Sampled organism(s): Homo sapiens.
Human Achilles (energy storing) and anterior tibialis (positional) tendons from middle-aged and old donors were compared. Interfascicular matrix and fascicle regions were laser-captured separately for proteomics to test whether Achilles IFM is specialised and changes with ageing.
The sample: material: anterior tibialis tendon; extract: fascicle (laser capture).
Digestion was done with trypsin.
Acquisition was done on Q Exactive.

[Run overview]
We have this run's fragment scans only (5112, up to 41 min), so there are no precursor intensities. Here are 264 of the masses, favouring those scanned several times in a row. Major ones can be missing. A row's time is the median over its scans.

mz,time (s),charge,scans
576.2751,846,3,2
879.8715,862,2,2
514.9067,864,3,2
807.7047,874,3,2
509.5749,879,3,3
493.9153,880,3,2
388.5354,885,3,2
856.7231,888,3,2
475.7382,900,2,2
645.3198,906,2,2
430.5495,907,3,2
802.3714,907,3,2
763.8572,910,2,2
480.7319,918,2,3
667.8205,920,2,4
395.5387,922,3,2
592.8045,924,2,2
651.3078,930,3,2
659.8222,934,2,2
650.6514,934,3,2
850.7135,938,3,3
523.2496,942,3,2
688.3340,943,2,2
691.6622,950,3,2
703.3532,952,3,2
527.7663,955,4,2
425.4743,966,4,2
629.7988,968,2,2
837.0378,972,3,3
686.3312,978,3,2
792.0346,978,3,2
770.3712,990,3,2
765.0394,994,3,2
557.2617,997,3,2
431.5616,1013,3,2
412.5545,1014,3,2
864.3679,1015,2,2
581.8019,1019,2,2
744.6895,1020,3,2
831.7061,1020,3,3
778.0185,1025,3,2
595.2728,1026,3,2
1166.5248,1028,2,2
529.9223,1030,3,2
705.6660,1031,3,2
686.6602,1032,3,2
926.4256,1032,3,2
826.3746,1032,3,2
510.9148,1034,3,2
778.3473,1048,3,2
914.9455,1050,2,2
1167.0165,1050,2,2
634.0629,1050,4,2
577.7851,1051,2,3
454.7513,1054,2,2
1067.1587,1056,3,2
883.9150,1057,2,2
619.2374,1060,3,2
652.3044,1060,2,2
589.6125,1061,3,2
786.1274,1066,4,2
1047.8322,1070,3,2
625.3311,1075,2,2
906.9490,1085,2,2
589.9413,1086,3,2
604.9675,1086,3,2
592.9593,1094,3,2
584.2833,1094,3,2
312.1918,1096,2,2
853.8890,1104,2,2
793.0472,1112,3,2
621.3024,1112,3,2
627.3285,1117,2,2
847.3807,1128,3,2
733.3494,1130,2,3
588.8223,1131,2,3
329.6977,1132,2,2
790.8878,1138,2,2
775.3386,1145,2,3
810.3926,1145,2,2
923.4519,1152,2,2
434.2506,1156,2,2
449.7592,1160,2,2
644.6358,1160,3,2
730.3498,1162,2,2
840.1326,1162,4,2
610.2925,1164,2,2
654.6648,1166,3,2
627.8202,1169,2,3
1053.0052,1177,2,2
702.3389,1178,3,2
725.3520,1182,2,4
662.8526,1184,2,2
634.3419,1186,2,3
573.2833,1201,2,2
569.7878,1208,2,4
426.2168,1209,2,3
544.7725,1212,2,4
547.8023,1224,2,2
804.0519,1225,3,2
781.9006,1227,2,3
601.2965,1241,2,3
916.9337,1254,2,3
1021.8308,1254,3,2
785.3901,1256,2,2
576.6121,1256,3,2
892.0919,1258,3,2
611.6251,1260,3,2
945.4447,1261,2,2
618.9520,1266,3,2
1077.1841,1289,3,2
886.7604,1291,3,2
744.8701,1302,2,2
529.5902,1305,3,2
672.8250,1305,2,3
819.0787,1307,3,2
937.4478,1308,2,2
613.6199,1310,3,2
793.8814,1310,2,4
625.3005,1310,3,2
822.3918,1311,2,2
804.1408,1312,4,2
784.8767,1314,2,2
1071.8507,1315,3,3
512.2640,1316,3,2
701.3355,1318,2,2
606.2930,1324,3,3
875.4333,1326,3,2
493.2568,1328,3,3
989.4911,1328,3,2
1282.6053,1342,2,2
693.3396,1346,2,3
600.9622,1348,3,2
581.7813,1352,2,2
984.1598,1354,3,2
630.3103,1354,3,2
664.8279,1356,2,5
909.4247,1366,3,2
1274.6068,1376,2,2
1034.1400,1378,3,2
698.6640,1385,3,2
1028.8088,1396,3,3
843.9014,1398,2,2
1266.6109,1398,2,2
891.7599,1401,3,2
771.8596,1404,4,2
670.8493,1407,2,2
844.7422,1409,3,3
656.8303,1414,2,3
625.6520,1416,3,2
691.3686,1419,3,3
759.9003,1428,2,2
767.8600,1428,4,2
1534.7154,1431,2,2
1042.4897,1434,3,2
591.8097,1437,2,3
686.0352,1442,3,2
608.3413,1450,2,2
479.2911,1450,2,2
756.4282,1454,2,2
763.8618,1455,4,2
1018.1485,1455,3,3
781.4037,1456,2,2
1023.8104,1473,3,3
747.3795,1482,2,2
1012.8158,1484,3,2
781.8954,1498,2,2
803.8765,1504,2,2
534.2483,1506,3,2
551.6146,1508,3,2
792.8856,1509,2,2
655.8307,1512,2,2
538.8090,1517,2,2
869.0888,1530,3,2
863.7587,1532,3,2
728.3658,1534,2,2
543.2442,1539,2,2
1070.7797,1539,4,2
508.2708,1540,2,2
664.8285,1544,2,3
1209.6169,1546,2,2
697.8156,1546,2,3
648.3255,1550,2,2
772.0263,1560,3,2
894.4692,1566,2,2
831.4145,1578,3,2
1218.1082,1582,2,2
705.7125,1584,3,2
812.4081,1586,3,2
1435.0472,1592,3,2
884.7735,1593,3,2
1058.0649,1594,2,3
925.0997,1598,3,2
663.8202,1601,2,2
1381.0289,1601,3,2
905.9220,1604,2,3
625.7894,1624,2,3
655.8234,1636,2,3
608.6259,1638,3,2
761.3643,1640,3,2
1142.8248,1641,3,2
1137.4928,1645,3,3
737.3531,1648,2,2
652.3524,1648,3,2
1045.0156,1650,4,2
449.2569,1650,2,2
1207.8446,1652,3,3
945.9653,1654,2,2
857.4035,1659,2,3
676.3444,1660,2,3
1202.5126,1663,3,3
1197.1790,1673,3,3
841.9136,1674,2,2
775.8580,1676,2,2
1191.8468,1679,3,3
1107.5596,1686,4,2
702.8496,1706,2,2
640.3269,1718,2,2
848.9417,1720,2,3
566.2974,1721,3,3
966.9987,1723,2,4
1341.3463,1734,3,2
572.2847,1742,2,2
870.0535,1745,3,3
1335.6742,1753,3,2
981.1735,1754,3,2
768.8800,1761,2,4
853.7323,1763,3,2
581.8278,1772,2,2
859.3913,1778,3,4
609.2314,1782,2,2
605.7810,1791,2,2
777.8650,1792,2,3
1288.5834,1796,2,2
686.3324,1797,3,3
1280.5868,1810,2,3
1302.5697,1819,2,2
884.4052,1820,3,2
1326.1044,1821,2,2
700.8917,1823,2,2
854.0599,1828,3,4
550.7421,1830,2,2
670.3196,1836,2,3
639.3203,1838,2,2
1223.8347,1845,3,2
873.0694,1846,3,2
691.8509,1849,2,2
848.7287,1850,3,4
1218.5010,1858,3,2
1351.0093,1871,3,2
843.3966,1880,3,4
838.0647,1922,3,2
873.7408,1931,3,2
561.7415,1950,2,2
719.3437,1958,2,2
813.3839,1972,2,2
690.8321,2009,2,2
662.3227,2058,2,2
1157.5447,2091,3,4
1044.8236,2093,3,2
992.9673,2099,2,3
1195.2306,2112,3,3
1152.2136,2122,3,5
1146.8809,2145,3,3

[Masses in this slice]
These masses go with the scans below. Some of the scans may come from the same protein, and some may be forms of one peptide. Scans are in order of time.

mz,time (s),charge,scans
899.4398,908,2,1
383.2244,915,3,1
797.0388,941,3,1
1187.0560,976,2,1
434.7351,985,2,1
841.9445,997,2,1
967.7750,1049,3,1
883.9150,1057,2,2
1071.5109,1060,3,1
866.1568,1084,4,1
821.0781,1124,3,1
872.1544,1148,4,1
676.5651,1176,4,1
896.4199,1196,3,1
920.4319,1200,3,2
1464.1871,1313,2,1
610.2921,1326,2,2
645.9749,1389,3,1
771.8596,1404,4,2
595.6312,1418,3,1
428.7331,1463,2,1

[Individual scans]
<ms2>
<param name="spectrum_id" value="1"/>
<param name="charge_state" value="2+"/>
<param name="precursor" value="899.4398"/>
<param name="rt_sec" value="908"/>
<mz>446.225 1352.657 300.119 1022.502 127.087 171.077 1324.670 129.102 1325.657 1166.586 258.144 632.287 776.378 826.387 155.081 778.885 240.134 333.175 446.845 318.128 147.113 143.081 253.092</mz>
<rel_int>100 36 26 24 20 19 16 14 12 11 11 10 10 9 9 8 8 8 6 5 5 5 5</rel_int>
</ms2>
Annotation: nothing assigned
Best candidate: unknown

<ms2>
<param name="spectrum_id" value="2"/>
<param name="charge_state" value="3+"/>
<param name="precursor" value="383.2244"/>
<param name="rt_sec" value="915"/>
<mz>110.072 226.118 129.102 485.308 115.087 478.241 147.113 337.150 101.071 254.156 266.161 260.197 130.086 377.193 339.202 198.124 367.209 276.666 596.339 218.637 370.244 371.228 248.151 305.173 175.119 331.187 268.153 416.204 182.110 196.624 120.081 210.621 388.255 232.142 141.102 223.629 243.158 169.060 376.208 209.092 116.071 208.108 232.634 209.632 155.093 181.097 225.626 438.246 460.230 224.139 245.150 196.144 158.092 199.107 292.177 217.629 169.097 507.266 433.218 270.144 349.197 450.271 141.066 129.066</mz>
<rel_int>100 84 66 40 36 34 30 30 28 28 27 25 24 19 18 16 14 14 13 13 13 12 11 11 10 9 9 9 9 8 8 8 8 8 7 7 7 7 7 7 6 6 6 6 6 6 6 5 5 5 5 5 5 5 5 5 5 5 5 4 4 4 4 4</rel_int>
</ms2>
Annotation:
101.07	immonium Q
110.07	immonium H
129.10	y_1-H2O
130.09	y_1-NH3
147.11	y_1
223.63	b_4-H2O(2+)
232.63	b_4(2+)
243.16	y_4(2+)
248.15	b_2-H2O
260.20	y_2
266.16	b_2
268.15	b_5(2+)
270.14	internal TPA
339.20	internal PQL
349.20	b_3-H2O
367.21	b_3
370.24	y_3-H2O
371.23	y_3-NH3
388.26	y_3
485.31	y_4
596.34	y_5-NH3
Best candidate: HKTPAQPQLK
Est. probability: 99%
Protein: Angiopoietin-related protein 7 (ANGPTL7, O43827)

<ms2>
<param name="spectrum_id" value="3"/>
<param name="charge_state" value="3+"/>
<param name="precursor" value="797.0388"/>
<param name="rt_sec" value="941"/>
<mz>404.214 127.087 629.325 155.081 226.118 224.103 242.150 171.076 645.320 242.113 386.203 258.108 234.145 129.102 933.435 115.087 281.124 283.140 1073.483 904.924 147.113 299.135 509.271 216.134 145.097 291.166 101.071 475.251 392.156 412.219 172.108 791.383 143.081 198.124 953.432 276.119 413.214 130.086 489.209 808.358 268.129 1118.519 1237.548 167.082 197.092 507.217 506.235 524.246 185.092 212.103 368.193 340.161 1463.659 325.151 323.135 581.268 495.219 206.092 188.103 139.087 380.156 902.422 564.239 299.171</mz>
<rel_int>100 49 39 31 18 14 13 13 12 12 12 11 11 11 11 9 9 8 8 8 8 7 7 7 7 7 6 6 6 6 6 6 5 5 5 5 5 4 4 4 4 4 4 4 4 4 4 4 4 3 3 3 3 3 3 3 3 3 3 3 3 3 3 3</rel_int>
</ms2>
Annotation:
101.07	immonium Q
127.09	a_2
129.10	y_1-H2O
130.09	y_1-NH3
143.08	internal GP[Oxidation]-CO
147.11	y_1
155.08	b_2
167.08	internal PS-H2O
171.08	internal GP[Oxidation]
185.09	internal PS
198.12	internal PQ-CO
212.10	internal GGP
216.13	y_2-H2O
224.10	b_3-H2O
226.12	internal PQ
234.15	y_2
242.11	b_3
242.15	internal P[Oxidation]K
258.11	internal P[Oxidation]GS
268.13	internal GPP[Oxidation]
281.12	b_4-H2O
283.14	internal GPQ
291.17	y_3
299.14	b_4
299.17	internal GP[Oxidation]K
325.15	internal P[Oxidation]GGP
340.16	internal GPQG
386.20	y_4-H2O
404.21	y_4
412.22	internal P[Oxidation]GP[Oxidation]K
413.21	internal P[Oxidation]KGN
475.25	y_5
495.22	internal P[Oxidation]GGPP[Oxidation]G
506.24	b_6-H2O
507.22	b_6-NH3
509.27	internal PP[Oxidation]GP[Oxidation]K
524.25	b_6
564.24	b_7-NH3
581.27	b_7
629.33	y_7
791.38	y_17(2+)
808.36	b_10
902.42	y_10
904.92	y_20(2+)
933.44	y_21(2+)
1073.48	y_12
Best candidate: GPSGPQGP[Oxidation]GGPP[Oxidation]GP[Oxidation]KGNSGEPGAP[Oxidation]GSK
Est. probability: 35%
Next best: GPSGPQGP[Oxidation]GGP[Oxidation]P[Oxidation]GPKGNSGEPGAP[Oxidation]GSK (35%)
Protein: Collagen alpha-1(I) chain (COL1A1, P02452), if the peptide is right

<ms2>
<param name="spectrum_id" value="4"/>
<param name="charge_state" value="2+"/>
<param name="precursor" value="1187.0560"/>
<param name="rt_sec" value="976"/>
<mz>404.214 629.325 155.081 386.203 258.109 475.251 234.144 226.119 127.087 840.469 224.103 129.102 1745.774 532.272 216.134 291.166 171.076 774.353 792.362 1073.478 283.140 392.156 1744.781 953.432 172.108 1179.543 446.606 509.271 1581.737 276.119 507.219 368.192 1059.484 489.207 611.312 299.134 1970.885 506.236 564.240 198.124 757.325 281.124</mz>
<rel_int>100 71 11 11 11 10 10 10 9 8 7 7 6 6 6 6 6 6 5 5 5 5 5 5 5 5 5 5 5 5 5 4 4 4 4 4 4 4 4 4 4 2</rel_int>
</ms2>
Annotation:
127.09	a_2
129.10	y_1-H2O
155.08	b_2
171.08	internal P[Oxidation]G
198.12	internal PQ-CO
216.13	y_2-H2O
224.10	b_3-H2O
226.12	internal PQ
234.14	y_2
258.11	internal P[Oxidation]GS
281.12	b_4-H2O
283.14	internal GPQ
291.17	y_3
299.13	b_4
386.20	y_4-H2O
404.21	y_4
475.25	y_5
506.24	b_6-H2O
507.22	b_6-NH3
509.27	internal PP[Oxidation]GP[Oxidation]K
532.27	y_6
564.24	b_7-NH3
611.31	y_7-H2O
629.33	y_7
774.35	b_10-H2O
792.36	b_10
1059.48	b_13
1073.48	y_12
1581.74	y_17
1744.78	b_20
1745.77	b_20 iso1
Best candidate: GPSGPQGPGGPP[Oxidation]GP[Oxidation]KGNSGEPGAP[Oxidation]GSK
Est. probability: 30%
Next best: GPSGPQGPGGP[Oxidation]P[Oxidation]GPKGNSGEPGAP[Oxidation]GSK (5%)
Protein: Collagen alpha-1(I) chain (COL1A1, P02452), if the peptide is right

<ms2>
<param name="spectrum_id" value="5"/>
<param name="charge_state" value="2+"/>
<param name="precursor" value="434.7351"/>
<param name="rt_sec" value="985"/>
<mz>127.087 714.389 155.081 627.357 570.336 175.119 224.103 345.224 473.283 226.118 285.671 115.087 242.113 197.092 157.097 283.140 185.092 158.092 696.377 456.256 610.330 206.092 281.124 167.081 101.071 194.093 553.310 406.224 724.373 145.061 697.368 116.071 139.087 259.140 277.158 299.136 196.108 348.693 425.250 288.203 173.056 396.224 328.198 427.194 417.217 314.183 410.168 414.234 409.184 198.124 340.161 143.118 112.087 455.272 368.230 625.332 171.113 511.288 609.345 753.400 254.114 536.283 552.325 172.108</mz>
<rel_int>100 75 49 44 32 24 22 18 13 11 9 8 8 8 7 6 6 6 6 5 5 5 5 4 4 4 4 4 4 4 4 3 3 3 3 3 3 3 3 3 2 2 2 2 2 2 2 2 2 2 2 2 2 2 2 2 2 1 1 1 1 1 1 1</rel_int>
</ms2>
Annotation:
101.07	immonium Q
112.09	immonium R-NH3
127.09	a_2
143.12	internal GI-CO
145.06	internal SG
155.08	b_2
157.10	internal PS-CO
158.09	y_1-NH3
167.08	internal PS-H2O
171.11	internal GI
175.12	y_1
185.09	internal PS
198.12	internal PQ-CO
224.10	b_3-H2O
226.12	internal PQ
242.11	b_3
277.16	y_5-NH3(2+)
281.12	b_4-H2O
283.14	internal GPQ
285.67	y_5(2+)
288.20	y_2
299.14	b_4
314.18	y_6(2+)
328.20	y_3-NH3
340.16	internal GPQG
345.22	y_3
348.69	y_7-H2O(2+)
396.22	internal PQGI
406.22	y_8(2+)
455.27	y_4-H2O
456.26	y_4-NH3
473.28	y_4
553.31	y_5-NH3
570.34	y_5
610.33	y_6-NH3
627.36	y_6
696.38	y_7-H2O
697.37	y_7-NH3
714.39	y_7
Best candidate: GPSGPQGIR
Est. probability: 99%
Protein: Collagen alpha-2(I) chain (COL1A2, P08123)

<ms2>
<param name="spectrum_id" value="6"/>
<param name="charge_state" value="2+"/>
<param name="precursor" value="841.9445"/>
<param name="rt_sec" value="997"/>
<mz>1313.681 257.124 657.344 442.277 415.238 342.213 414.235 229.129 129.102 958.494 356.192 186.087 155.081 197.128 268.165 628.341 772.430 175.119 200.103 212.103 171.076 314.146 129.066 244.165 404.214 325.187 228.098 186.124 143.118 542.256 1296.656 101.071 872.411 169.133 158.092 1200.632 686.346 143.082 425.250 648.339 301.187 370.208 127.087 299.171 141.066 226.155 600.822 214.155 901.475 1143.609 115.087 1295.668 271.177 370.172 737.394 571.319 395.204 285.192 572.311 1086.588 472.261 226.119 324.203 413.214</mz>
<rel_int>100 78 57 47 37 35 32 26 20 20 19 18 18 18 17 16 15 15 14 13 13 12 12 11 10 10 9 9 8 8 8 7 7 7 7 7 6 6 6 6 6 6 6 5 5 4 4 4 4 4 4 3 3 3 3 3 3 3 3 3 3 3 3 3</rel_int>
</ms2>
Annotation: nothing assigned
Best candidate: none found

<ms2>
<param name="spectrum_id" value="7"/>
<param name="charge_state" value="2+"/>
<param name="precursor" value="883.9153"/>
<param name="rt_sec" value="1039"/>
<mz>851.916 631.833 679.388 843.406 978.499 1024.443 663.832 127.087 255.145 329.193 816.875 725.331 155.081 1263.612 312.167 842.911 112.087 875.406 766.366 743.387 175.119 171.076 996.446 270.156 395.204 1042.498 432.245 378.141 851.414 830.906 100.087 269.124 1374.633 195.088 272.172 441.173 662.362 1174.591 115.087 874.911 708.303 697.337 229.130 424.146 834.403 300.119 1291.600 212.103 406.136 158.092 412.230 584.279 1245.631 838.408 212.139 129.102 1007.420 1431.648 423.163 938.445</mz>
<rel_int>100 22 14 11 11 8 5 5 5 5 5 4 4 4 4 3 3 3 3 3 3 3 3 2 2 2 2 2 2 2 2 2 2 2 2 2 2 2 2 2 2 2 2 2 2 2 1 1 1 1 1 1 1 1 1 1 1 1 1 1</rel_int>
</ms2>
Annotation:
112.09	immonium R-NH3
127.09	a_2
155.08	b_2
158.09	y_1-NH3
175.12	y_1
255.15	y_2-NH3
269.12	b_3
272.17	y_2
300.12	internal P[Oxidation]GE
312.17	y_3-NH3
329.19	y_3
423.16	b_5-H2O
424.15	b_5-NH3
441.17	b_5
663.83	y_13(2+)
697.34	a_8
708.30	b_8-NH3
725.33	b_8
743.39	y_7
874.91	prec-H2O(2+)
875.41	prec-NH3(2+)
996.45	a_11
1007.42	b_11-NH3
1024.44	b_11
1042.50	y_10
Best candidate: GPNGDAGRP[Oxidation]GEP[Oxidation]GLMGPR
Est. probability: 45%
Next best: GPNGDAGRP[Oxidation]GEPGLM[Oxidation]GPR (30%)
Protein: Collagen alpha-2(I) chain (COL1A2, P08123), if the peptide is right

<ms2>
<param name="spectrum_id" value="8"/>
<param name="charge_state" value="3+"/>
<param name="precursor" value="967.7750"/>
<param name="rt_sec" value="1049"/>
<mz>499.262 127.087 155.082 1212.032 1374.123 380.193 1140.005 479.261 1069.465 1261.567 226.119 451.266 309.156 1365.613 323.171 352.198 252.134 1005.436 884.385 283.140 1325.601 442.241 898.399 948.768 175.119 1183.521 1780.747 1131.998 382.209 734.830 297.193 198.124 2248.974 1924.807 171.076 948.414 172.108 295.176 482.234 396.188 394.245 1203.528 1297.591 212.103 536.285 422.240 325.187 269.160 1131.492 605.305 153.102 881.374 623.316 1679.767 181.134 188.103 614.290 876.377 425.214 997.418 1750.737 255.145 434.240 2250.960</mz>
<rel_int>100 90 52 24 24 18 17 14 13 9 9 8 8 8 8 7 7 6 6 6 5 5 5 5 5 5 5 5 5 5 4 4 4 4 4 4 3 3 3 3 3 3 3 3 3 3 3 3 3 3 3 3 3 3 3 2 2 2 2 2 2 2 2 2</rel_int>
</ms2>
Annotation:
127.09	a_2
155.08	b_2
171.08	internal P[Oxidation]G
175.12	y_1
226.12	internal PGA
252.13	b_3
309.16	b_4
323.17	internal PPGA
325.19	internal PGAV
352.20	a_5
380.19	b_5
382.21	internal PGAVG
422.24	internal PPGAV
425.21	y_4-NH3
442.24	y_4
451.27	a_6
479.26	b_6
482.23	y_5-NH3
499.26	y_5
536.29	b_7
605.31	b_8-H2O
614.29	y_6
623.32	b_8
734.83	y_15(2+)
881.37	y_9-NH3
884.39	y_18(2+)
898.40	y_9
948.41	y_20(2+)
948.77	y_31(3+)
1005.44	y_21(2+)
1069.47	y_11
1131.49	y_24-NH3(2+)
1132.00	y_24-NH3(2+) iso1
1140.01	y_24(2+)
1183.52	y_25(2+)
1203.53	y_26-NH3(2+)
1212.03	y_26(2+)
1261.57	y_27(2+)
1325.60	y_29(2+)
1365.61	y_30-NH3(2+)
1374.12	y_30(2+)
1750.74	y_18-NH3
Best candidate: GPPGAVGSP[Oxidation]GVNGAP[Oxidation]GEAGRDGNP[Oxidation]GNDGPP[Oxidation]GR
Est. probability: 65%
Protein: Collagen alpha-2(I) chain (COL1A2, P08123), if the peptide is right

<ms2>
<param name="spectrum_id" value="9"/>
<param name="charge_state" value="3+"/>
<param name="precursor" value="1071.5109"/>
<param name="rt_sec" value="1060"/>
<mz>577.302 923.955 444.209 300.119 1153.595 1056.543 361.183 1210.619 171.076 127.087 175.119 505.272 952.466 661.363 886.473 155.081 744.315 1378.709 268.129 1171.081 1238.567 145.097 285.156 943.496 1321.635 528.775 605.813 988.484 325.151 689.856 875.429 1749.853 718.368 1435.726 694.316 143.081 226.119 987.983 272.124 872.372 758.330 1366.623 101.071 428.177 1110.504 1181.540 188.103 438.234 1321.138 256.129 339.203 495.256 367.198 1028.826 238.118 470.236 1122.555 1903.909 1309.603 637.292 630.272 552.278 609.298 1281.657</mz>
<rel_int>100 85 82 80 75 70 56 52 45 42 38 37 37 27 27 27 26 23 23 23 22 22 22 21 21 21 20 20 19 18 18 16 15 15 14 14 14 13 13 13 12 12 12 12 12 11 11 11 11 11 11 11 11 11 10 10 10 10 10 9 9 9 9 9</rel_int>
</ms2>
Annotation: nothing assigned
Best candidate: unassigned

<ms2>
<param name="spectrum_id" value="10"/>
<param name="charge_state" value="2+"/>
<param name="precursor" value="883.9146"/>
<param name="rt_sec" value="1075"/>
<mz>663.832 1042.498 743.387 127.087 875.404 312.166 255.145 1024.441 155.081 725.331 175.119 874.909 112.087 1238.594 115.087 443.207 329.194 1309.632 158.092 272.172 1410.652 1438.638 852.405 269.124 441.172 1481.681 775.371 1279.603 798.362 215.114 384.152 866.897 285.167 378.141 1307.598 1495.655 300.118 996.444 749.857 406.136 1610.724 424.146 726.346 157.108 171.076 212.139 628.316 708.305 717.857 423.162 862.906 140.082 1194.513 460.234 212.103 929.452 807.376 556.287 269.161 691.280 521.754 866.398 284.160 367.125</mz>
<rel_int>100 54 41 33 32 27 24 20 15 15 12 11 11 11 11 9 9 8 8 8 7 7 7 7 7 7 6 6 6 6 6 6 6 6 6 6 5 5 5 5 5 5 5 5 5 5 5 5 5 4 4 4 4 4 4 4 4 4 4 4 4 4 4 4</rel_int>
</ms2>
Annotation:
112.09	immonium R-NH3
127.09	a_2
155.08	b_2
157.11	y_1-H2O
158.09	y_1-NH3
171.08	internal P[Oxidation]G
175.12	y_1
212.10	internal PN
255.15	y_2-NH3
269.12	b_3
272.17	y_2
284.16	internal P[Oxidation]GL
285.17	internal AGR
300.12	internal P[Oxidation]GE
312.17	y_3-NH3
329.19	y_3
384.15	internal PNGD
423.16	b_5-H2O
424.15	b_5-NH3
441.17	b_5
443.21	y_4-NH3
460.23	y_4
521.75	y_10(2+)
556.29	y_5-NH3
628.32	y_12(2+)
663.83	y_13(2+)
708.31	b_8-NH3
725.33	b_8
743.39	y_7
749.86	y_15(2+)
798.36	y_16-NH3(2+)
874.91	prec-H2O(2+)
875.40	prec-NH3(2+)
929.45	y_9
996.44	a_11
1024.44	b_11
1042.50	y_10
1194.51	b_13
1238.59	y_12-NH3
1279.60	a_14
1307.60	b_14
1309.63	y_13-NH3
1410.65	a_15
1438.64	b_15
1481.68	y_15-NH3
1495.66	b_16
Best candidate: GPNGDAGRP[Oxidation]GEP[Oxidation]GLMGPR
Est. probability: 75%
Protein: Collagen alpha-2(I) chain (COL1A2, P08123), if the peptide is right

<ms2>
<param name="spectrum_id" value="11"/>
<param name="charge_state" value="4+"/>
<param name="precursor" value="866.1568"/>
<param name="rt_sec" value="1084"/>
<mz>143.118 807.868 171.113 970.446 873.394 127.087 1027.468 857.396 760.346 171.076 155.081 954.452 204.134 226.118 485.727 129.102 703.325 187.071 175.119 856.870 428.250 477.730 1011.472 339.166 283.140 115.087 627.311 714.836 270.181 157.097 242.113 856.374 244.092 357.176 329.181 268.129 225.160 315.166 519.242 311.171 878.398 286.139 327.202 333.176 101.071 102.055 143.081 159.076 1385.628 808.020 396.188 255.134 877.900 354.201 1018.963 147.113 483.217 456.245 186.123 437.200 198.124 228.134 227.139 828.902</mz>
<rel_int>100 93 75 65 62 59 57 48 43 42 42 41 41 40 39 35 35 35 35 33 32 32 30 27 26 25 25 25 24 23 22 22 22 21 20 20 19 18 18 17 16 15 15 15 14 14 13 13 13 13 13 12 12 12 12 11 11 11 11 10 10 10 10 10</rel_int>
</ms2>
Annotation: nothing assigned
Best candidate: none found

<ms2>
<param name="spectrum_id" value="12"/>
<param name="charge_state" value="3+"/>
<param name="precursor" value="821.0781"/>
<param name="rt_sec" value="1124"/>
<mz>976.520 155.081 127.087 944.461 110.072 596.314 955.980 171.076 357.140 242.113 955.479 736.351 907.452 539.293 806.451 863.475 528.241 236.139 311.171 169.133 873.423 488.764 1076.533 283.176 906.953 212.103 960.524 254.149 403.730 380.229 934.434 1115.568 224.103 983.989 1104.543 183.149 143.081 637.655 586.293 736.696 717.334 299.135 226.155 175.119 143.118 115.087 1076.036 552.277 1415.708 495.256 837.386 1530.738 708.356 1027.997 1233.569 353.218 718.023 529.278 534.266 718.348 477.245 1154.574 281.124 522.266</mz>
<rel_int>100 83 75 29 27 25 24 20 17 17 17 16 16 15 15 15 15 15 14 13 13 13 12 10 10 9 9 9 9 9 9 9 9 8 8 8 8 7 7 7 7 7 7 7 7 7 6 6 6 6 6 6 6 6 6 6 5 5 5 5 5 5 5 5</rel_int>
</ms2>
Annotation:
110.07	immonium H
127.09	a_2
143.08	internal P[Oxidation]G-CO
155.08	b_2
171.08	internal P[Oxidation]G
175.12	y_1
224.10	internal GPS-H2O
226.16	a_3
236.14	b_3-H2O
242.11	internal GPS
254.15	b_3
283.18	a_4
299.14	internal GPSG
311.17	b_4
380.23	internal PPGK
403.73	y_8(2+)
477.25	b_6-H2O
488.76	y_10(2+)
495.26	b_6
522.27	y_5-NH3
534.27	b_7-H2O
539.29	y_5
552.28	b_7
596.31	y_6
708.36	y_15(2+)
736.70	y_24(3+)
806.45	y_8
863.48	y_9
906.95	y_19(2+)
907.45	y_19(2+) iso1
955.48	y_20(2+)
955.98	y_20(2+) iso1
976.52	y_10
983.99	y_21(2+)
1076.04	y_23(2+)
1076.53	y_23(2+) iso1
1104.54	y_24(2+)
1415.71	y_15
1530.74	y_16
Best candidate: GPVGPSGPPGKDGTSGHP[Oxidation]GPIGPP[Oxidation]GPR
Est. probability: 65%
Protein: Collagen alpha-1(III) chain (COL3A1, P02461), if the peptide is right

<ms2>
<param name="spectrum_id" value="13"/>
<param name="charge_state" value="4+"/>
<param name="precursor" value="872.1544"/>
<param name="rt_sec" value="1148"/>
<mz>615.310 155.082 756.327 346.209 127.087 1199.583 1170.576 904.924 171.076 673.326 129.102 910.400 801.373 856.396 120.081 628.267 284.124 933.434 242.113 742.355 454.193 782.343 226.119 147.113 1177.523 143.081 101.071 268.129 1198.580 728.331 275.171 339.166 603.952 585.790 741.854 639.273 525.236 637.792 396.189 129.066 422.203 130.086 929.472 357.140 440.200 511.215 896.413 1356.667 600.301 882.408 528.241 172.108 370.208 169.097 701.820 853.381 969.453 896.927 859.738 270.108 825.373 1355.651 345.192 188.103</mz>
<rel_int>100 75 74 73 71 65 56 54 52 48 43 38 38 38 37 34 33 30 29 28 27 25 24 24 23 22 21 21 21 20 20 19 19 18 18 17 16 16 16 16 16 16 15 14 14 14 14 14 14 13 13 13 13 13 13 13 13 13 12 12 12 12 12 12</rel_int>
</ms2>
Annotation:
101.07	a_2
120.08	immonium F
127.09	internal PG-CO
129.07	b_2
129.10	y_1-H2O
130.09	y_1-NH3
143.08	internal P[Oxidation]G-CO
147.11	y_1
155.08	internal PG
169.10	internal PA
171.08	internal P[Oxidation]G
226.12	internal GPA
242.11	b_3
268.13	internal GPP[Oxidation]
270.11	internal PGD
275.17	y_3
284.12	internal GEP
339.17	internal P[Oxidation]GPA
346.21	y_4
357.14	internal AP[Oxidation]GD
370.21	internal P[Oxidation]GAK
396.19	internal P[Oxidation]GPAG
422.20	internal PGPP[Oxidation]G
454.19	internal PP[Oxidation]GAD
511.22	internal PP[Oxidation]GADG
585.79	y_13(2+)
615.31	y_7
628.27	internal P[Oxidation]GDRGE
637.79	b_14(2+)
701.82	b_16(2+)
728.33	a_8
756.33	b_8
801.37	y_9
853.38	b_9
856.40	y_19(2+)
882.41	a_10
896.41	y_20-NH3(2+)
904.92	y_20(2+)
910.40	b_10
929.47	y_10
933.43	y_21(2+)
1170.58	y_13
1177.52	b_13
1355.65	y_15
Best candidate: GAP[Oxidation]GDRGEPGPP[Oxidation]GPAGFAGPP[Oxidation]GADGQP[Oxidation]GAKGEPGDAGAK
Est. probability: 35%
Protein: Collagen alpha-1(I) chain (COL1A1, P02452), if the peptide is right

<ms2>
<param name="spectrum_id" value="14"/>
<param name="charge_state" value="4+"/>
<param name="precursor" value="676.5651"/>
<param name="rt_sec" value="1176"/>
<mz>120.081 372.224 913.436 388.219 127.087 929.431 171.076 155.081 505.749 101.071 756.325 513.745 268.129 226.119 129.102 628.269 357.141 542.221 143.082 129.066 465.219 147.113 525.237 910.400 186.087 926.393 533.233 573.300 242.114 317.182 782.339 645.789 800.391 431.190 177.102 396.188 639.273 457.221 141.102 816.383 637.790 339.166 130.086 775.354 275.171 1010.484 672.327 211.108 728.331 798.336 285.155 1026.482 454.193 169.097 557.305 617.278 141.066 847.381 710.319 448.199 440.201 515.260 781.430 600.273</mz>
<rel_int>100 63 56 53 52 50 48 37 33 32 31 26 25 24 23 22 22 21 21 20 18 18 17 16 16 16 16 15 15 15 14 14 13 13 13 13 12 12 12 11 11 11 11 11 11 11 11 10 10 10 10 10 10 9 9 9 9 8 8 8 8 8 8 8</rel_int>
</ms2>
Annotation: nothing assigned
Best candidate: no reliable match

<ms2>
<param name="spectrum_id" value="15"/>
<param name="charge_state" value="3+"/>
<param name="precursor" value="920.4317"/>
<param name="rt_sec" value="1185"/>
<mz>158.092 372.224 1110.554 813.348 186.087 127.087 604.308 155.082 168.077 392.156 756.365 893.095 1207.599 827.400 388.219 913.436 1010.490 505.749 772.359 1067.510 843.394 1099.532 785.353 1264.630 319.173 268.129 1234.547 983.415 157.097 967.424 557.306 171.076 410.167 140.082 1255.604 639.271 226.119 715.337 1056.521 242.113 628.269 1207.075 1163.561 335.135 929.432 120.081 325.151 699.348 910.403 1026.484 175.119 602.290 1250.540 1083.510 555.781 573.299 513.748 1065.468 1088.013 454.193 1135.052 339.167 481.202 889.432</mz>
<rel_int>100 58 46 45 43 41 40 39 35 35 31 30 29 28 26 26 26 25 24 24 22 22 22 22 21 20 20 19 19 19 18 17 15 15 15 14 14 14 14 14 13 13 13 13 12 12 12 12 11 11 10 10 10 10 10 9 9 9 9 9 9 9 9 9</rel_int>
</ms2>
Annotation:
158.09	a_2
168.08	b_2-H2O
175.12	y_1
186.09	b_2
226.12	internal AGP
242.11	internal GPS
268.13	internal P[Oxidation]GP
319.17	y_3
325.15	internal GPP[Oxidation]G
410.17	b_5-NH3
481.20	b_6-NH3
555.78	y_12(2+)
602.29	y_6
604.31	y_13(2+)
699.35	y_7
756.37	y_8
827.40	y_9
910.40	b_20(2+)
967.42	b_11-NH3
1088.01	y_23(2+)
1110.55	y_12
1207.60	y_13
1250.54	b_14-NH3
1264.63	y_14
Best candidate: QGPSGASGERGP[Oxidation]P[Oxidation]GPMGPP[Oxidation]GLAGPPGESGR
Est. probability: 15%
Next best: QGPSGASGERGPP[Oxidation]GP[Oxidation]MGPP[Oxidation]GLAGPPGESGR (5%); QGPSGASGERGPP[Oxidation]GPM[Oxidation]GPP[Oxidation]GLAGPPGESGR (5%)
Protein: Collagen alpha-1(I) chain (COL1A1, P02452), if the peptide is right

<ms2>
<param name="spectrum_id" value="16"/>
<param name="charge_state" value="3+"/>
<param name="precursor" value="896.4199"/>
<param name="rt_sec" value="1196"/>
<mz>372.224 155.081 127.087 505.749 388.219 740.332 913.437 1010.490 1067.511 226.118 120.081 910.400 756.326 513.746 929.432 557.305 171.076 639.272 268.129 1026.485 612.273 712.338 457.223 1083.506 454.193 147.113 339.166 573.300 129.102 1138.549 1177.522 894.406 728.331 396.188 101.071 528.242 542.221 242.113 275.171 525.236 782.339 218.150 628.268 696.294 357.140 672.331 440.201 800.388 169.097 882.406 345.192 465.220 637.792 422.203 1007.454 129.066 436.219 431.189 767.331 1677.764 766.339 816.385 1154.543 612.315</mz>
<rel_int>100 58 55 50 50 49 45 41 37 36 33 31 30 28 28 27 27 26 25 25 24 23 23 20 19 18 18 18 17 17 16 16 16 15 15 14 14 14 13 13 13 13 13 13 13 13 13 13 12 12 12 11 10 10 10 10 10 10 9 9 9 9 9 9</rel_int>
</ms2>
Annotation:
101.07	a_2
120.08	immonium F
127.09	internal PG-CO
129.07	b_2
129.10	y_1-H2O
147.11	y_1
155.08	internal PG
169.10	internal AP
171.08	internal P[Oxidation]G
218.15	y_2
226.12	b_3
242.11	internal P[Oxidation]GA
268.13	internal P[Oxidation]GP
275.17	y_3
339.17	internal P[Oxidation]GPA
357.14	internal GEP[Oxidation]G
372.22	y_4
396.19	internal P[Oxidation]GPAG
436.22	internal PP[Oxidation]GPA
454.19	internal PP[Oxidation]GAD
457.22	y_10(2+)
505.75	y_11(2+)
542.22	internal P[Oxidation]GADGQ
557.31	y_6
612.27	internal PGDRGE
637.79	b_14(2+)
672.33	y_7
712.34	a_8
740.33	b_8
800.39	y_9
882.41	a_10
910.40	b_10
913.44	y_10
1007.45	b_11
1010.49	y_11
1067.51	y_12
1138.55	y_13
1177.52	b_13
1677.76	b_19
Best candidate: GAPGDRGEP[Oxidation]GPP[Oxidation]GPAGFAGPP[Oxidation]GADGQPGAK
Est. probability: 45%
Next best: GAP[Oxidation]GDRGEPGPP[Oxidation]GPAGFAGPP[Oxidation]GADGQPGAK (20%)
Protein: Collagen alpha-1(I) chain (COL1A1, P02452), if the peptide is right

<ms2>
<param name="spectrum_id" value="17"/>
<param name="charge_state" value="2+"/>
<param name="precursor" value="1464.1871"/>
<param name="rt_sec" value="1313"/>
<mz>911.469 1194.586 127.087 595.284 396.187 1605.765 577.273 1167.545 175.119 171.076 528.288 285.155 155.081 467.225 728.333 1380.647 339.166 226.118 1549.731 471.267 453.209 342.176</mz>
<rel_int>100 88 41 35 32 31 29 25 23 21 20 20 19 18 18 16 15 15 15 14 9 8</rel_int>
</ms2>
Annotation:
127.09	a_2
155.08	b_2
171.08	internal P[Oxidation]G
175.12	y_1
226.12	internal PQ
339.17	internal PP[Oxidation]GA
396.19	b_5
453.21	internal P[Oxidation]GPQG
467.23	b_6
471.27	y_5
528.29	y_6
577.27	b_8-H2O
595.28	b_8
911.47	y_10
1194.59	y_13
1380.65	y_15
1605.77	y_18
Best candidate: GPP[Oxidation]GAAGAP[Oxidation]GPQGFQGPAGEPGEPGQTGPAGAR
Est. probability: 35%
Protein: Collagen alpha-2(I) chain (COL1A2, P08123), if the peptide is right

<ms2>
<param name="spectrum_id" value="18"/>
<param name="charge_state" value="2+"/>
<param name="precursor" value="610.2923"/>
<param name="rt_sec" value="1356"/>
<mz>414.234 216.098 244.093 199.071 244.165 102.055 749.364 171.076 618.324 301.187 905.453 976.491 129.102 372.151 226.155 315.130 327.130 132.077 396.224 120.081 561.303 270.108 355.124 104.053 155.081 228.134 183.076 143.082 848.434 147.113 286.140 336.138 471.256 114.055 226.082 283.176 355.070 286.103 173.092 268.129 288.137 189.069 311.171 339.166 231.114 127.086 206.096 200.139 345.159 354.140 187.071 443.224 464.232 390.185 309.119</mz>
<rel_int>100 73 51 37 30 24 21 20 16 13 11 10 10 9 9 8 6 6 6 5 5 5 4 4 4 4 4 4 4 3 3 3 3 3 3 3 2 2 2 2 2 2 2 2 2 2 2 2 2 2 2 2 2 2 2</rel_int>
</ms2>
Annotation: nothing assigned
Best candidate: none found

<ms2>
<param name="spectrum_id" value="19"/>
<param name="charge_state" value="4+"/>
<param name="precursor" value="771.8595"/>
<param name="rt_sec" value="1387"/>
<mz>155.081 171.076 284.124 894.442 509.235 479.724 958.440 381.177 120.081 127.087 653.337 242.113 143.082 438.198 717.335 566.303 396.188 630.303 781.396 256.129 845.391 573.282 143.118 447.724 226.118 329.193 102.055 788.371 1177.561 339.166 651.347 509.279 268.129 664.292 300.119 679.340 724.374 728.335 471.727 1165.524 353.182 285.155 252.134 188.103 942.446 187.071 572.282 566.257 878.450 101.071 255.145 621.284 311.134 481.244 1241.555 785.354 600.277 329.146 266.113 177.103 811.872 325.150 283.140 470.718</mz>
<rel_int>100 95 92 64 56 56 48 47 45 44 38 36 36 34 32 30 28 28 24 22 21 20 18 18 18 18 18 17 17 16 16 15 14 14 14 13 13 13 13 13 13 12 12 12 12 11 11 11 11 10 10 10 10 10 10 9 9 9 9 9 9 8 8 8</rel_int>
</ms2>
Annotation:
101.07	immonium Q
102.06	immonium E
120.08	immonium F
143.12	a_2
242.11	internal P[Oxidation]GA
252.13	internal GPP
255.15	y_2-NH3
266.11	internal PGE-H2O
268.13	internal P[Oxidation]GP
283.14	internal GPQ
284.12	internal PGE
300.12	internal GEP[Oxidation]
325.15	internal GPP[Oxidation]G
329.15	internal P[Oxidation]GAS
329.19	y_3
339.17	internal PP[Oxidation]GA
381.18	internal P[Oxidation]GPP[Oxidation]
396.19	internal P[Oxidation]GPQ
438.20	internal P[Oxidation]GPP[Oxidation]G
470.72	y_10-H2O(2+)
479.72	y_10(2+)
509.24	internal P[Oxidation]GPP[Oxidation]GA
573.28	y_5
600.28	internal P[Oxidation]GPQGF
621.28	y_13(2+)
630.30	y_6
651.35	a_8
679.34	b_8
717.34	y_7
788.37	y_8
845.39	y_9
958.44	y_10
1241.56	y_13
Best candidate: GLP[Oxidation]GPP[Oxidation]GAP[Oxidation]GPQGFQGPPGEPGEP[Oxidation]GASGP[Oxidation]MGPR
Est. probability: 10%
Next best: GLP[Oxidation]GPP[Oxidation]GAPGPQGFQGPP[Oxidation]GEPGEP[Oxidation]GASGPM[Oxidation]GPR (10%); GLP[Oxidation]GPP[Oxidation]GAP[Oxidation]GPQGFQGPPGEPGEP[Oxidation]GASGPM[Oxidation]GPR (10%)
Protein: Collagen alpha-1(I) chain (COL1A1, P02452), if the peptide is right

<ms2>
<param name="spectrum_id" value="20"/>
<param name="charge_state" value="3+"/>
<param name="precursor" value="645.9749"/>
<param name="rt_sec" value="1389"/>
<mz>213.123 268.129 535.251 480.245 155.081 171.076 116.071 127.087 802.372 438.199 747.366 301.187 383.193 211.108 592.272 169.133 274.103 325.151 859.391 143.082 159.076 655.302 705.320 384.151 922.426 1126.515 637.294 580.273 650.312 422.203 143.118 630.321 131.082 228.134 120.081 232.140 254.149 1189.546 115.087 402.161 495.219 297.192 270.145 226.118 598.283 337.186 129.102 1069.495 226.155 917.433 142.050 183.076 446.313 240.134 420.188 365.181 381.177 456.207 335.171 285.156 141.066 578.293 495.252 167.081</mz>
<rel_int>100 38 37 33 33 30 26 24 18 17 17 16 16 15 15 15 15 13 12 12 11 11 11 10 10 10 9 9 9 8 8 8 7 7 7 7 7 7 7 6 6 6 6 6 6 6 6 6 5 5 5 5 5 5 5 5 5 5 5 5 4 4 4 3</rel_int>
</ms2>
Annotation: nothing assigned
Best candidate: no confident match

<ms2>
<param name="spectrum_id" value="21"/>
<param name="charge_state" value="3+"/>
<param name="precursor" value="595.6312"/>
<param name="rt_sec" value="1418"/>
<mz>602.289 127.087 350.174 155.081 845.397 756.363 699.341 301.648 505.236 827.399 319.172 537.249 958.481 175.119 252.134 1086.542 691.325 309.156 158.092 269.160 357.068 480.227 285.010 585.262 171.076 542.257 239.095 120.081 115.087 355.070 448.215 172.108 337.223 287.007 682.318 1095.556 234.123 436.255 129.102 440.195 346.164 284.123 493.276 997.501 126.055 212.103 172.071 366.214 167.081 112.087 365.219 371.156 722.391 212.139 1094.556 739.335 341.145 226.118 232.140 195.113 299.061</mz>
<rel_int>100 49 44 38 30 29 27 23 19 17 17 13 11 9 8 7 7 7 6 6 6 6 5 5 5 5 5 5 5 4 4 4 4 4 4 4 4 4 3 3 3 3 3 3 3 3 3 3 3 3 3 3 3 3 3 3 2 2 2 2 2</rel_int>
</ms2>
Annotation:
112.09	immonium R-NH3
127.09	a_2
155.08	b_2
158.09	y_1-NH3
175.12	y_1
195.11	internal PP
226.12	internal AGP
232.14	y_2
234.12	b_3-H2O
252.13	b_3
284.12	internal PGE
301.65	y_6(2+)
309.16	b_4
319.17	y_3
350.17	y_7(2+)
365.22	internal PPGL
371.16	internal PGES
436.26	internal PPGLA
440.20	internal PGPMG
448.22	y_4
480.23	internal PPGPM
493.28	internal PPGLAG
505.24	y_5
537.25	b_6
585.26	y_6-NH3
602.29	y_6
682.32	y_7-NH3
691.33	b_8
699.34	y_7
739.34	y_8-NH3
756.36	y_8
827.40	y_9
845.40	b_10
958.48	b_11
997.50	y_11
1086.54	b_13
1094.56	y_12
Best candidate: GPPGPMGPPGLAGPPGESGR
Est. probability: 50%
Next best: GPPGPMGPPGIAGPPGESGR (50%)
Protein: Collagen alpha-1(I) chain (COL1A1, P02452)

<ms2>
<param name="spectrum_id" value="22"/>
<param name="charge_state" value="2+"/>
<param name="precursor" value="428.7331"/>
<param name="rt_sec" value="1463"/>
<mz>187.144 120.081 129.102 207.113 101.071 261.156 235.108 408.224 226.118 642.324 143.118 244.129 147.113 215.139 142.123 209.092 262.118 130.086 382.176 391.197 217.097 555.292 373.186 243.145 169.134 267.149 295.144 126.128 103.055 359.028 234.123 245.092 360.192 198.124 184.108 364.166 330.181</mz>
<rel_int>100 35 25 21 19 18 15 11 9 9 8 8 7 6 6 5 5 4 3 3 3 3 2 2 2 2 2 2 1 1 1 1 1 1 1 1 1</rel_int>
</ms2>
Annotation:
120.08	immonium F
129.10	y_1-H2O
130.09	y_1-NH3
147.11	y_1
187.14	a_2
207.11	internal SF-CO
215.14	b_2
217.10	internal SF-H2O
234.12	internal FN-CO
235.11	internal SF
243.15	y_2-H2O
244.13	y_2-NH3
261.16	y_2
262.12	internal FN
267.15	internal FF-CO
295.14	internal FF
364.17	internal SFF-H2O
382.18	internal SFF
391.20	y_3-NH3
408.22	y_3
555.29	y_4
642.32	y_5
Best candidate: TLSFFNK
Est. probability: 95%
Protein: Collagen alpha-1(XII) chain (COL12A1, Q99715)

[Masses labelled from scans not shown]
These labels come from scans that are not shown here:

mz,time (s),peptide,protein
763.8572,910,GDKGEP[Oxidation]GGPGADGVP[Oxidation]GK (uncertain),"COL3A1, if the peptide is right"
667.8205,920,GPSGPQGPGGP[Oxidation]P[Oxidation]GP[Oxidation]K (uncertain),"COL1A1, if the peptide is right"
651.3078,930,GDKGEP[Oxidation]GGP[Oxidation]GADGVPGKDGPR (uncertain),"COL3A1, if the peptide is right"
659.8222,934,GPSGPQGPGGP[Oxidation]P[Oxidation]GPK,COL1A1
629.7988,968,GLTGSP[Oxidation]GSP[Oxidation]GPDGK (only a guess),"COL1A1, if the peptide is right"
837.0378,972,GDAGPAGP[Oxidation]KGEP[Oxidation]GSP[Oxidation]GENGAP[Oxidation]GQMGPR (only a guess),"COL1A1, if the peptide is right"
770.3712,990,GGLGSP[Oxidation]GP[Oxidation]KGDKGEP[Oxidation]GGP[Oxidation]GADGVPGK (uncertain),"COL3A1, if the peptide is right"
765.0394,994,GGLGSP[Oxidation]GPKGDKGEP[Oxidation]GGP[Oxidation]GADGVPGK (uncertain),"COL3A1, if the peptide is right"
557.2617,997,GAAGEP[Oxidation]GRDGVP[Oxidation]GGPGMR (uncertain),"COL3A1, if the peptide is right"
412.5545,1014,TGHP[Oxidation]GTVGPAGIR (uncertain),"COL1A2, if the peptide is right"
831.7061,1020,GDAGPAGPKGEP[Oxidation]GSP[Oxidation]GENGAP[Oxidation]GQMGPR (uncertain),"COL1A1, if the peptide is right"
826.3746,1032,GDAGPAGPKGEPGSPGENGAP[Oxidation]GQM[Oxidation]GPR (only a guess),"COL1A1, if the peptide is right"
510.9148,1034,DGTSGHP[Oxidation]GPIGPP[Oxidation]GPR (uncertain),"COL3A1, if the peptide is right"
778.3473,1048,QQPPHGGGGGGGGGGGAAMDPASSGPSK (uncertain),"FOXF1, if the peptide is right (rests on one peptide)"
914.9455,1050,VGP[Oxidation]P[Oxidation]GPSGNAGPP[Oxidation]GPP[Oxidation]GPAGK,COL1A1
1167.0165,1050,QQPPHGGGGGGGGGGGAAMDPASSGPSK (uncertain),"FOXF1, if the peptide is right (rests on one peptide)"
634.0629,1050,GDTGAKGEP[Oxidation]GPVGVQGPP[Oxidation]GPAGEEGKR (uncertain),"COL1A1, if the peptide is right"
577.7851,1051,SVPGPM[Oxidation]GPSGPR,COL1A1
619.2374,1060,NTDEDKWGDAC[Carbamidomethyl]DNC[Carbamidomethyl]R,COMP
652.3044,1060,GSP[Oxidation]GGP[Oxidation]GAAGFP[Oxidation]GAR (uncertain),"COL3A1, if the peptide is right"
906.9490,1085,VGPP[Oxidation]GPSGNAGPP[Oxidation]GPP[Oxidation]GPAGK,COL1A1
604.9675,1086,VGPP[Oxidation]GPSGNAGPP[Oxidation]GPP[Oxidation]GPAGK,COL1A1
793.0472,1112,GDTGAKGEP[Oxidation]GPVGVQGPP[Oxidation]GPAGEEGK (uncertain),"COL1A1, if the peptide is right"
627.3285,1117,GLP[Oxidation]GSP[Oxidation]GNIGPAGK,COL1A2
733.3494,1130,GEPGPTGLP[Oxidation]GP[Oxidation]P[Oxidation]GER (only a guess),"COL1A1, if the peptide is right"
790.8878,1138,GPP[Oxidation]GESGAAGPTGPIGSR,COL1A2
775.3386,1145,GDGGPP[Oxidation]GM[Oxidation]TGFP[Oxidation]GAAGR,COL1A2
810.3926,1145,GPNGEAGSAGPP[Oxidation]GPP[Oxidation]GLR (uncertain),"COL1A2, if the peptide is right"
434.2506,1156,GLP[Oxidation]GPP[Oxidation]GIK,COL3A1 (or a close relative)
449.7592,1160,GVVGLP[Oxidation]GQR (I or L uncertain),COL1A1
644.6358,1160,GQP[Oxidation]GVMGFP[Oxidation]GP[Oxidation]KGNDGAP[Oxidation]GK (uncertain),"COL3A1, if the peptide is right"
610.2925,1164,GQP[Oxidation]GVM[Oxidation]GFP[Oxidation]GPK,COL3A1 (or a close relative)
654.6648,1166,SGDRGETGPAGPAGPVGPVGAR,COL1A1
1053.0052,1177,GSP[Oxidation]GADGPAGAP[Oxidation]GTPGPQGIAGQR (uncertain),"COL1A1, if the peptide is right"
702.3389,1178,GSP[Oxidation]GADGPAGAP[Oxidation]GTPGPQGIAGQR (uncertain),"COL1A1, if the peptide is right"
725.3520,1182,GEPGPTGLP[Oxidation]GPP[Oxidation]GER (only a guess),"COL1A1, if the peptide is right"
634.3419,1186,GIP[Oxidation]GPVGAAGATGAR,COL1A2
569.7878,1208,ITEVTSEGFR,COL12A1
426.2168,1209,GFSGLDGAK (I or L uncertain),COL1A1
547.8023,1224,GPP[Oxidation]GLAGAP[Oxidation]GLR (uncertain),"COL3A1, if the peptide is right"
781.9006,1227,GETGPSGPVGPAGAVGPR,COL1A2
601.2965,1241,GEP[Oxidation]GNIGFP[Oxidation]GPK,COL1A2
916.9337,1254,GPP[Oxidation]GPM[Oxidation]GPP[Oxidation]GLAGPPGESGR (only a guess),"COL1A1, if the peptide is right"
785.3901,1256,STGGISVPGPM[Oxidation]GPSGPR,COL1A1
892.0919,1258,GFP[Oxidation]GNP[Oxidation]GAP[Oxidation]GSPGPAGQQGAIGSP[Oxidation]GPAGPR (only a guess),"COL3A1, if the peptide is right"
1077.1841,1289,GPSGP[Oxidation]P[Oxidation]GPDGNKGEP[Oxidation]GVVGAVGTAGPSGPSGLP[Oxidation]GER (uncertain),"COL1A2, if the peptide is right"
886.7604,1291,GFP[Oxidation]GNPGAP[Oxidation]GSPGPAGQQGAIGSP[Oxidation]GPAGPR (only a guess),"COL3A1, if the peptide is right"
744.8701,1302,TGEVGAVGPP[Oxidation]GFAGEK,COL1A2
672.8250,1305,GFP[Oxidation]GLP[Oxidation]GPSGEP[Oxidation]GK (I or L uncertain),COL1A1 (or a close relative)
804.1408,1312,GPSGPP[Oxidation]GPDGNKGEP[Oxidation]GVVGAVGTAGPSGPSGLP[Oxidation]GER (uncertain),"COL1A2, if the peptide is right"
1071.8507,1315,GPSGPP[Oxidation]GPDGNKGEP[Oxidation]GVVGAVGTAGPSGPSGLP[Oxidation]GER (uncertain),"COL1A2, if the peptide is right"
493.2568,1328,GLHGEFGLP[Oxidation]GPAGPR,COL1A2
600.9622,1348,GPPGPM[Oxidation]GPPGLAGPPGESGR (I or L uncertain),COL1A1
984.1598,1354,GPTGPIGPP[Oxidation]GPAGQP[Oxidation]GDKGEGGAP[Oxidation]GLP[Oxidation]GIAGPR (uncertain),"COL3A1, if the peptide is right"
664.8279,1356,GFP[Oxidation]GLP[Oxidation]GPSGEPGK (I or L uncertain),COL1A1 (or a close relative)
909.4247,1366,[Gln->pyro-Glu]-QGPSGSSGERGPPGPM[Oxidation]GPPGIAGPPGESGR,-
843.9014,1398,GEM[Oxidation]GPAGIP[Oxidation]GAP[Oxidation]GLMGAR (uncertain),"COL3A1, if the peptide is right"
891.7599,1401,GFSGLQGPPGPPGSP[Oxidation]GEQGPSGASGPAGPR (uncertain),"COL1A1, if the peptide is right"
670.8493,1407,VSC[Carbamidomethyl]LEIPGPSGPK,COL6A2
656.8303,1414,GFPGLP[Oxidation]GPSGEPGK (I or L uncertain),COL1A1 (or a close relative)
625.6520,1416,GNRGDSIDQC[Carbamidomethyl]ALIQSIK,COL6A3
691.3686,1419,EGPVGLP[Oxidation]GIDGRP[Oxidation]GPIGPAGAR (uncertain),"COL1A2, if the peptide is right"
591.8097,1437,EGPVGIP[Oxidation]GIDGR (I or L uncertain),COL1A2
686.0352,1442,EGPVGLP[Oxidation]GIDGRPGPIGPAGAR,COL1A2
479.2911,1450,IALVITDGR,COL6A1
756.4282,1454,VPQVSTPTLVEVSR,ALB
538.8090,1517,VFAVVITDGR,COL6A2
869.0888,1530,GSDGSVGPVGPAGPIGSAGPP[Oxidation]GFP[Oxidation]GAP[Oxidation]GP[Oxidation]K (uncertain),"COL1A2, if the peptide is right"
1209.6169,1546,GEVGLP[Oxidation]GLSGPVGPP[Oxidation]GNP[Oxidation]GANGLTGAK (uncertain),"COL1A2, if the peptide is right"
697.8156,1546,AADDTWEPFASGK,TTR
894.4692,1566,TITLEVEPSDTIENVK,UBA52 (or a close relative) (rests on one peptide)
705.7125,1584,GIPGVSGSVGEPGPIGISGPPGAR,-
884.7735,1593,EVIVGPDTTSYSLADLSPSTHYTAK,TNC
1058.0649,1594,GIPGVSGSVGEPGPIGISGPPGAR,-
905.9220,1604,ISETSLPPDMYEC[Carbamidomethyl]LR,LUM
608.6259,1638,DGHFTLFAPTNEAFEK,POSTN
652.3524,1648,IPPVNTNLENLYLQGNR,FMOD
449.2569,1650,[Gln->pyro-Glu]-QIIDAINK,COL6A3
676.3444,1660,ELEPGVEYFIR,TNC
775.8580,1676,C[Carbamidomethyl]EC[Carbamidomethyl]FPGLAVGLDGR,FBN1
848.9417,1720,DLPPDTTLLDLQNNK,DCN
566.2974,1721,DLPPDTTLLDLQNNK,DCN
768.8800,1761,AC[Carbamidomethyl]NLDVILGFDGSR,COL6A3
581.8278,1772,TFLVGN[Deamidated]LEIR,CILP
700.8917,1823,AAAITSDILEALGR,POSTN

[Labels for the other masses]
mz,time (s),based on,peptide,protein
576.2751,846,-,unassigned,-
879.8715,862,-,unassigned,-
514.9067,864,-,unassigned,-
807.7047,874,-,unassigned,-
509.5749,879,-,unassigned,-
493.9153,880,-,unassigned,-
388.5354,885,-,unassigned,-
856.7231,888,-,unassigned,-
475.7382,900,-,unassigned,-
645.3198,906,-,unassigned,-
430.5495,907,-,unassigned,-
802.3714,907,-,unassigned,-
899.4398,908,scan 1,unassigned,-
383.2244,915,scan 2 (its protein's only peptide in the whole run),HKTPAQPQLK,ANGPTL7 (rests on one peptide)
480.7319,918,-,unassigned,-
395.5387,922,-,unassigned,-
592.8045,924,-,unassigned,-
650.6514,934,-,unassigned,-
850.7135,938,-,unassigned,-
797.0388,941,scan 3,GPSGPQGP[Oxidation]GGPP[Oxidation]GP[Oxidation]KGNSGEPGAP[Oxidation]GSK (only a guess),"COL1A1, if the peptide is right"
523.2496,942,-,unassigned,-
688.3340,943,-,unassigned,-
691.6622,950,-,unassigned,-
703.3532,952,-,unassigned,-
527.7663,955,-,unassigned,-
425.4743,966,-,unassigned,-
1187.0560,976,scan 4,GPSGPQGPGGPP[Oxidation]GP[Oxidation]KGNSGEPGAP[Oxidation]GSK (only a guess),"COL1A1, if the peptide is right"
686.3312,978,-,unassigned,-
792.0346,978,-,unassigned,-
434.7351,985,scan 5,GPSGPQGIR,COL1A2
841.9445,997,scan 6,unassigned,-
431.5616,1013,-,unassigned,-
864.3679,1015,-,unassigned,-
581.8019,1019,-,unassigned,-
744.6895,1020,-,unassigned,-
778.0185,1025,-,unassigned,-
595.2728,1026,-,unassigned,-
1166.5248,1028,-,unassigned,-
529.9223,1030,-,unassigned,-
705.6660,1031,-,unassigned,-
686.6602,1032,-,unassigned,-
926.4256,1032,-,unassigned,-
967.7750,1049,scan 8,GPPGAVGSP[Oxidation]GVNGAP[Oxidation]GEAGRDGNP[Oxidation]GNDGPP[Oxidation]GR (uncertain),"COL1A2, if the peptide is right"
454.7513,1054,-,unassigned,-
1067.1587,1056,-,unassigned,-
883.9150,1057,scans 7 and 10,GPNGDAGRP[Oxidation]GEP[Oxidation]GLMGPR (uncertain),"COL1A2, if the peptide is right"
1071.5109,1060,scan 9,unassigned,-
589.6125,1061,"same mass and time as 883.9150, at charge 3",GPNGDAGRP[Oxidation]GEP[Oxidation]GLMGPR (uncertain),"COL1A2, if the peptide is right"
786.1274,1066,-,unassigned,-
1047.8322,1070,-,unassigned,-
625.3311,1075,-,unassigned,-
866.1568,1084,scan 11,unassigned,-
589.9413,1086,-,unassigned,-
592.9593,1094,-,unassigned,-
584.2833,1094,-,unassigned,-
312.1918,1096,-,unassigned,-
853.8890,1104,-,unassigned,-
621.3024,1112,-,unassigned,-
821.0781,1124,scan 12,GPVGPSGPPGKDGTSGHP[Oxidation]GPIGPP[Oxidation]GPR (uncertain),"COL3A1, if the peptide is right"
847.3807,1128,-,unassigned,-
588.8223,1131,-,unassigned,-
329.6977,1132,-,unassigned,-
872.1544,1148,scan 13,GAP[Oxidation]GDRGEPGPP[Oxidation]GPAGFAGPP[Oxidation]GADGQP[Oxidation]GAKGEPGDAGAK (only a guess),"COL1A1, if the peptide is right"
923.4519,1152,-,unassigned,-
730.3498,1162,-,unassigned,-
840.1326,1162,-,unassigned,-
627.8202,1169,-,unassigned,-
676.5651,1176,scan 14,unassigned,-
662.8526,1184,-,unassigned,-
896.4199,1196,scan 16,GAPGDRGEP[Oxidation]GPP[Oxidation]GPAGFAGPP[Oxidation]GADGQPGAK (only a guess),"COL1A1, if the peptide is right"
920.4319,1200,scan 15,QGPSGASGERGP[Oxidation]P[Oxidation]GPMGPP[Oxidation]GLAGPPGESGR (only a guess),"COL1A1, if the peptide is right"
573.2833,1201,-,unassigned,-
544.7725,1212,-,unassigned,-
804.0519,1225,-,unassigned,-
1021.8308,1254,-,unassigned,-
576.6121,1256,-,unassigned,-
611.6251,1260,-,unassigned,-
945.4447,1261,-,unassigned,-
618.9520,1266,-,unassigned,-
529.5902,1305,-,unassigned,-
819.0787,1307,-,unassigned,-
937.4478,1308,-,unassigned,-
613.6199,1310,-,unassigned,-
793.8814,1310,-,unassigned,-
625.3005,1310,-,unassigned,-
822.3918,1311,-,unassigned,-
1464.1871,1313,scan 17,GPP[Oxidation]GAAGAP[Oxidation]GPQGFQGPAGEPGEPGQTGPAGAR (only a guess),"COL1A2, if the peptide is right"
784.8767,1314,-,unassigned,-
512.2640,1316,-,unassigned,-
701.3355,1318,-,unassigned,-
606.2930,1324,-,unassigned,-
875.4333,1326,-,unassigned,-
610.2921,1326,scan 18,unassigned,-
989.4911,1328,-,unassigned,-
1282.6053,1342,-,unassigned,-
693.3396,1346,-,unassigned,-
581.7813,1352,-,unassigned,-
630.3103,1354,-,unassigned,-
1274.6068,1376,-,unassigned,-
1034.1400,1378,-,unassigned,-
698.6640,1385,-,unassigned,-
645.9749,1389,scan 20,unassigned,-
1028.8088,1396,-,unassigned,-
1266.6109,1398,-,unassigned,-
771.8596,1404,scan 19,GLP[Oxidation]GPP[Oxidation]GAP[Oxidation]GPQGFQGPPGEPGEP[Oxidation]GASGP[Oxidation]MGPR (only a guess),"COL1A1, if the peptide is right"
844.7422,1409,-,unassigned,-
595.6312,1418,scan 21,GPPGPMGPPGLAGPPGESGR (I or L uncertain),COL1A1
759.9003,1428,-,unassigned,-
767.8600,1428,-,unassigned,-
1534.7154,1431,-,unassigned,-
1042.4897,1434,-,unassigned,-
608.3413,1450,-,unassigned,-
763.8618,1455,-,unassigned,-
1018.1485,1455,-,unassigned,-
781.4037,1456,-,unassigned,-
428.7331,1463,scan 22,TLSFFNK,COL12A1
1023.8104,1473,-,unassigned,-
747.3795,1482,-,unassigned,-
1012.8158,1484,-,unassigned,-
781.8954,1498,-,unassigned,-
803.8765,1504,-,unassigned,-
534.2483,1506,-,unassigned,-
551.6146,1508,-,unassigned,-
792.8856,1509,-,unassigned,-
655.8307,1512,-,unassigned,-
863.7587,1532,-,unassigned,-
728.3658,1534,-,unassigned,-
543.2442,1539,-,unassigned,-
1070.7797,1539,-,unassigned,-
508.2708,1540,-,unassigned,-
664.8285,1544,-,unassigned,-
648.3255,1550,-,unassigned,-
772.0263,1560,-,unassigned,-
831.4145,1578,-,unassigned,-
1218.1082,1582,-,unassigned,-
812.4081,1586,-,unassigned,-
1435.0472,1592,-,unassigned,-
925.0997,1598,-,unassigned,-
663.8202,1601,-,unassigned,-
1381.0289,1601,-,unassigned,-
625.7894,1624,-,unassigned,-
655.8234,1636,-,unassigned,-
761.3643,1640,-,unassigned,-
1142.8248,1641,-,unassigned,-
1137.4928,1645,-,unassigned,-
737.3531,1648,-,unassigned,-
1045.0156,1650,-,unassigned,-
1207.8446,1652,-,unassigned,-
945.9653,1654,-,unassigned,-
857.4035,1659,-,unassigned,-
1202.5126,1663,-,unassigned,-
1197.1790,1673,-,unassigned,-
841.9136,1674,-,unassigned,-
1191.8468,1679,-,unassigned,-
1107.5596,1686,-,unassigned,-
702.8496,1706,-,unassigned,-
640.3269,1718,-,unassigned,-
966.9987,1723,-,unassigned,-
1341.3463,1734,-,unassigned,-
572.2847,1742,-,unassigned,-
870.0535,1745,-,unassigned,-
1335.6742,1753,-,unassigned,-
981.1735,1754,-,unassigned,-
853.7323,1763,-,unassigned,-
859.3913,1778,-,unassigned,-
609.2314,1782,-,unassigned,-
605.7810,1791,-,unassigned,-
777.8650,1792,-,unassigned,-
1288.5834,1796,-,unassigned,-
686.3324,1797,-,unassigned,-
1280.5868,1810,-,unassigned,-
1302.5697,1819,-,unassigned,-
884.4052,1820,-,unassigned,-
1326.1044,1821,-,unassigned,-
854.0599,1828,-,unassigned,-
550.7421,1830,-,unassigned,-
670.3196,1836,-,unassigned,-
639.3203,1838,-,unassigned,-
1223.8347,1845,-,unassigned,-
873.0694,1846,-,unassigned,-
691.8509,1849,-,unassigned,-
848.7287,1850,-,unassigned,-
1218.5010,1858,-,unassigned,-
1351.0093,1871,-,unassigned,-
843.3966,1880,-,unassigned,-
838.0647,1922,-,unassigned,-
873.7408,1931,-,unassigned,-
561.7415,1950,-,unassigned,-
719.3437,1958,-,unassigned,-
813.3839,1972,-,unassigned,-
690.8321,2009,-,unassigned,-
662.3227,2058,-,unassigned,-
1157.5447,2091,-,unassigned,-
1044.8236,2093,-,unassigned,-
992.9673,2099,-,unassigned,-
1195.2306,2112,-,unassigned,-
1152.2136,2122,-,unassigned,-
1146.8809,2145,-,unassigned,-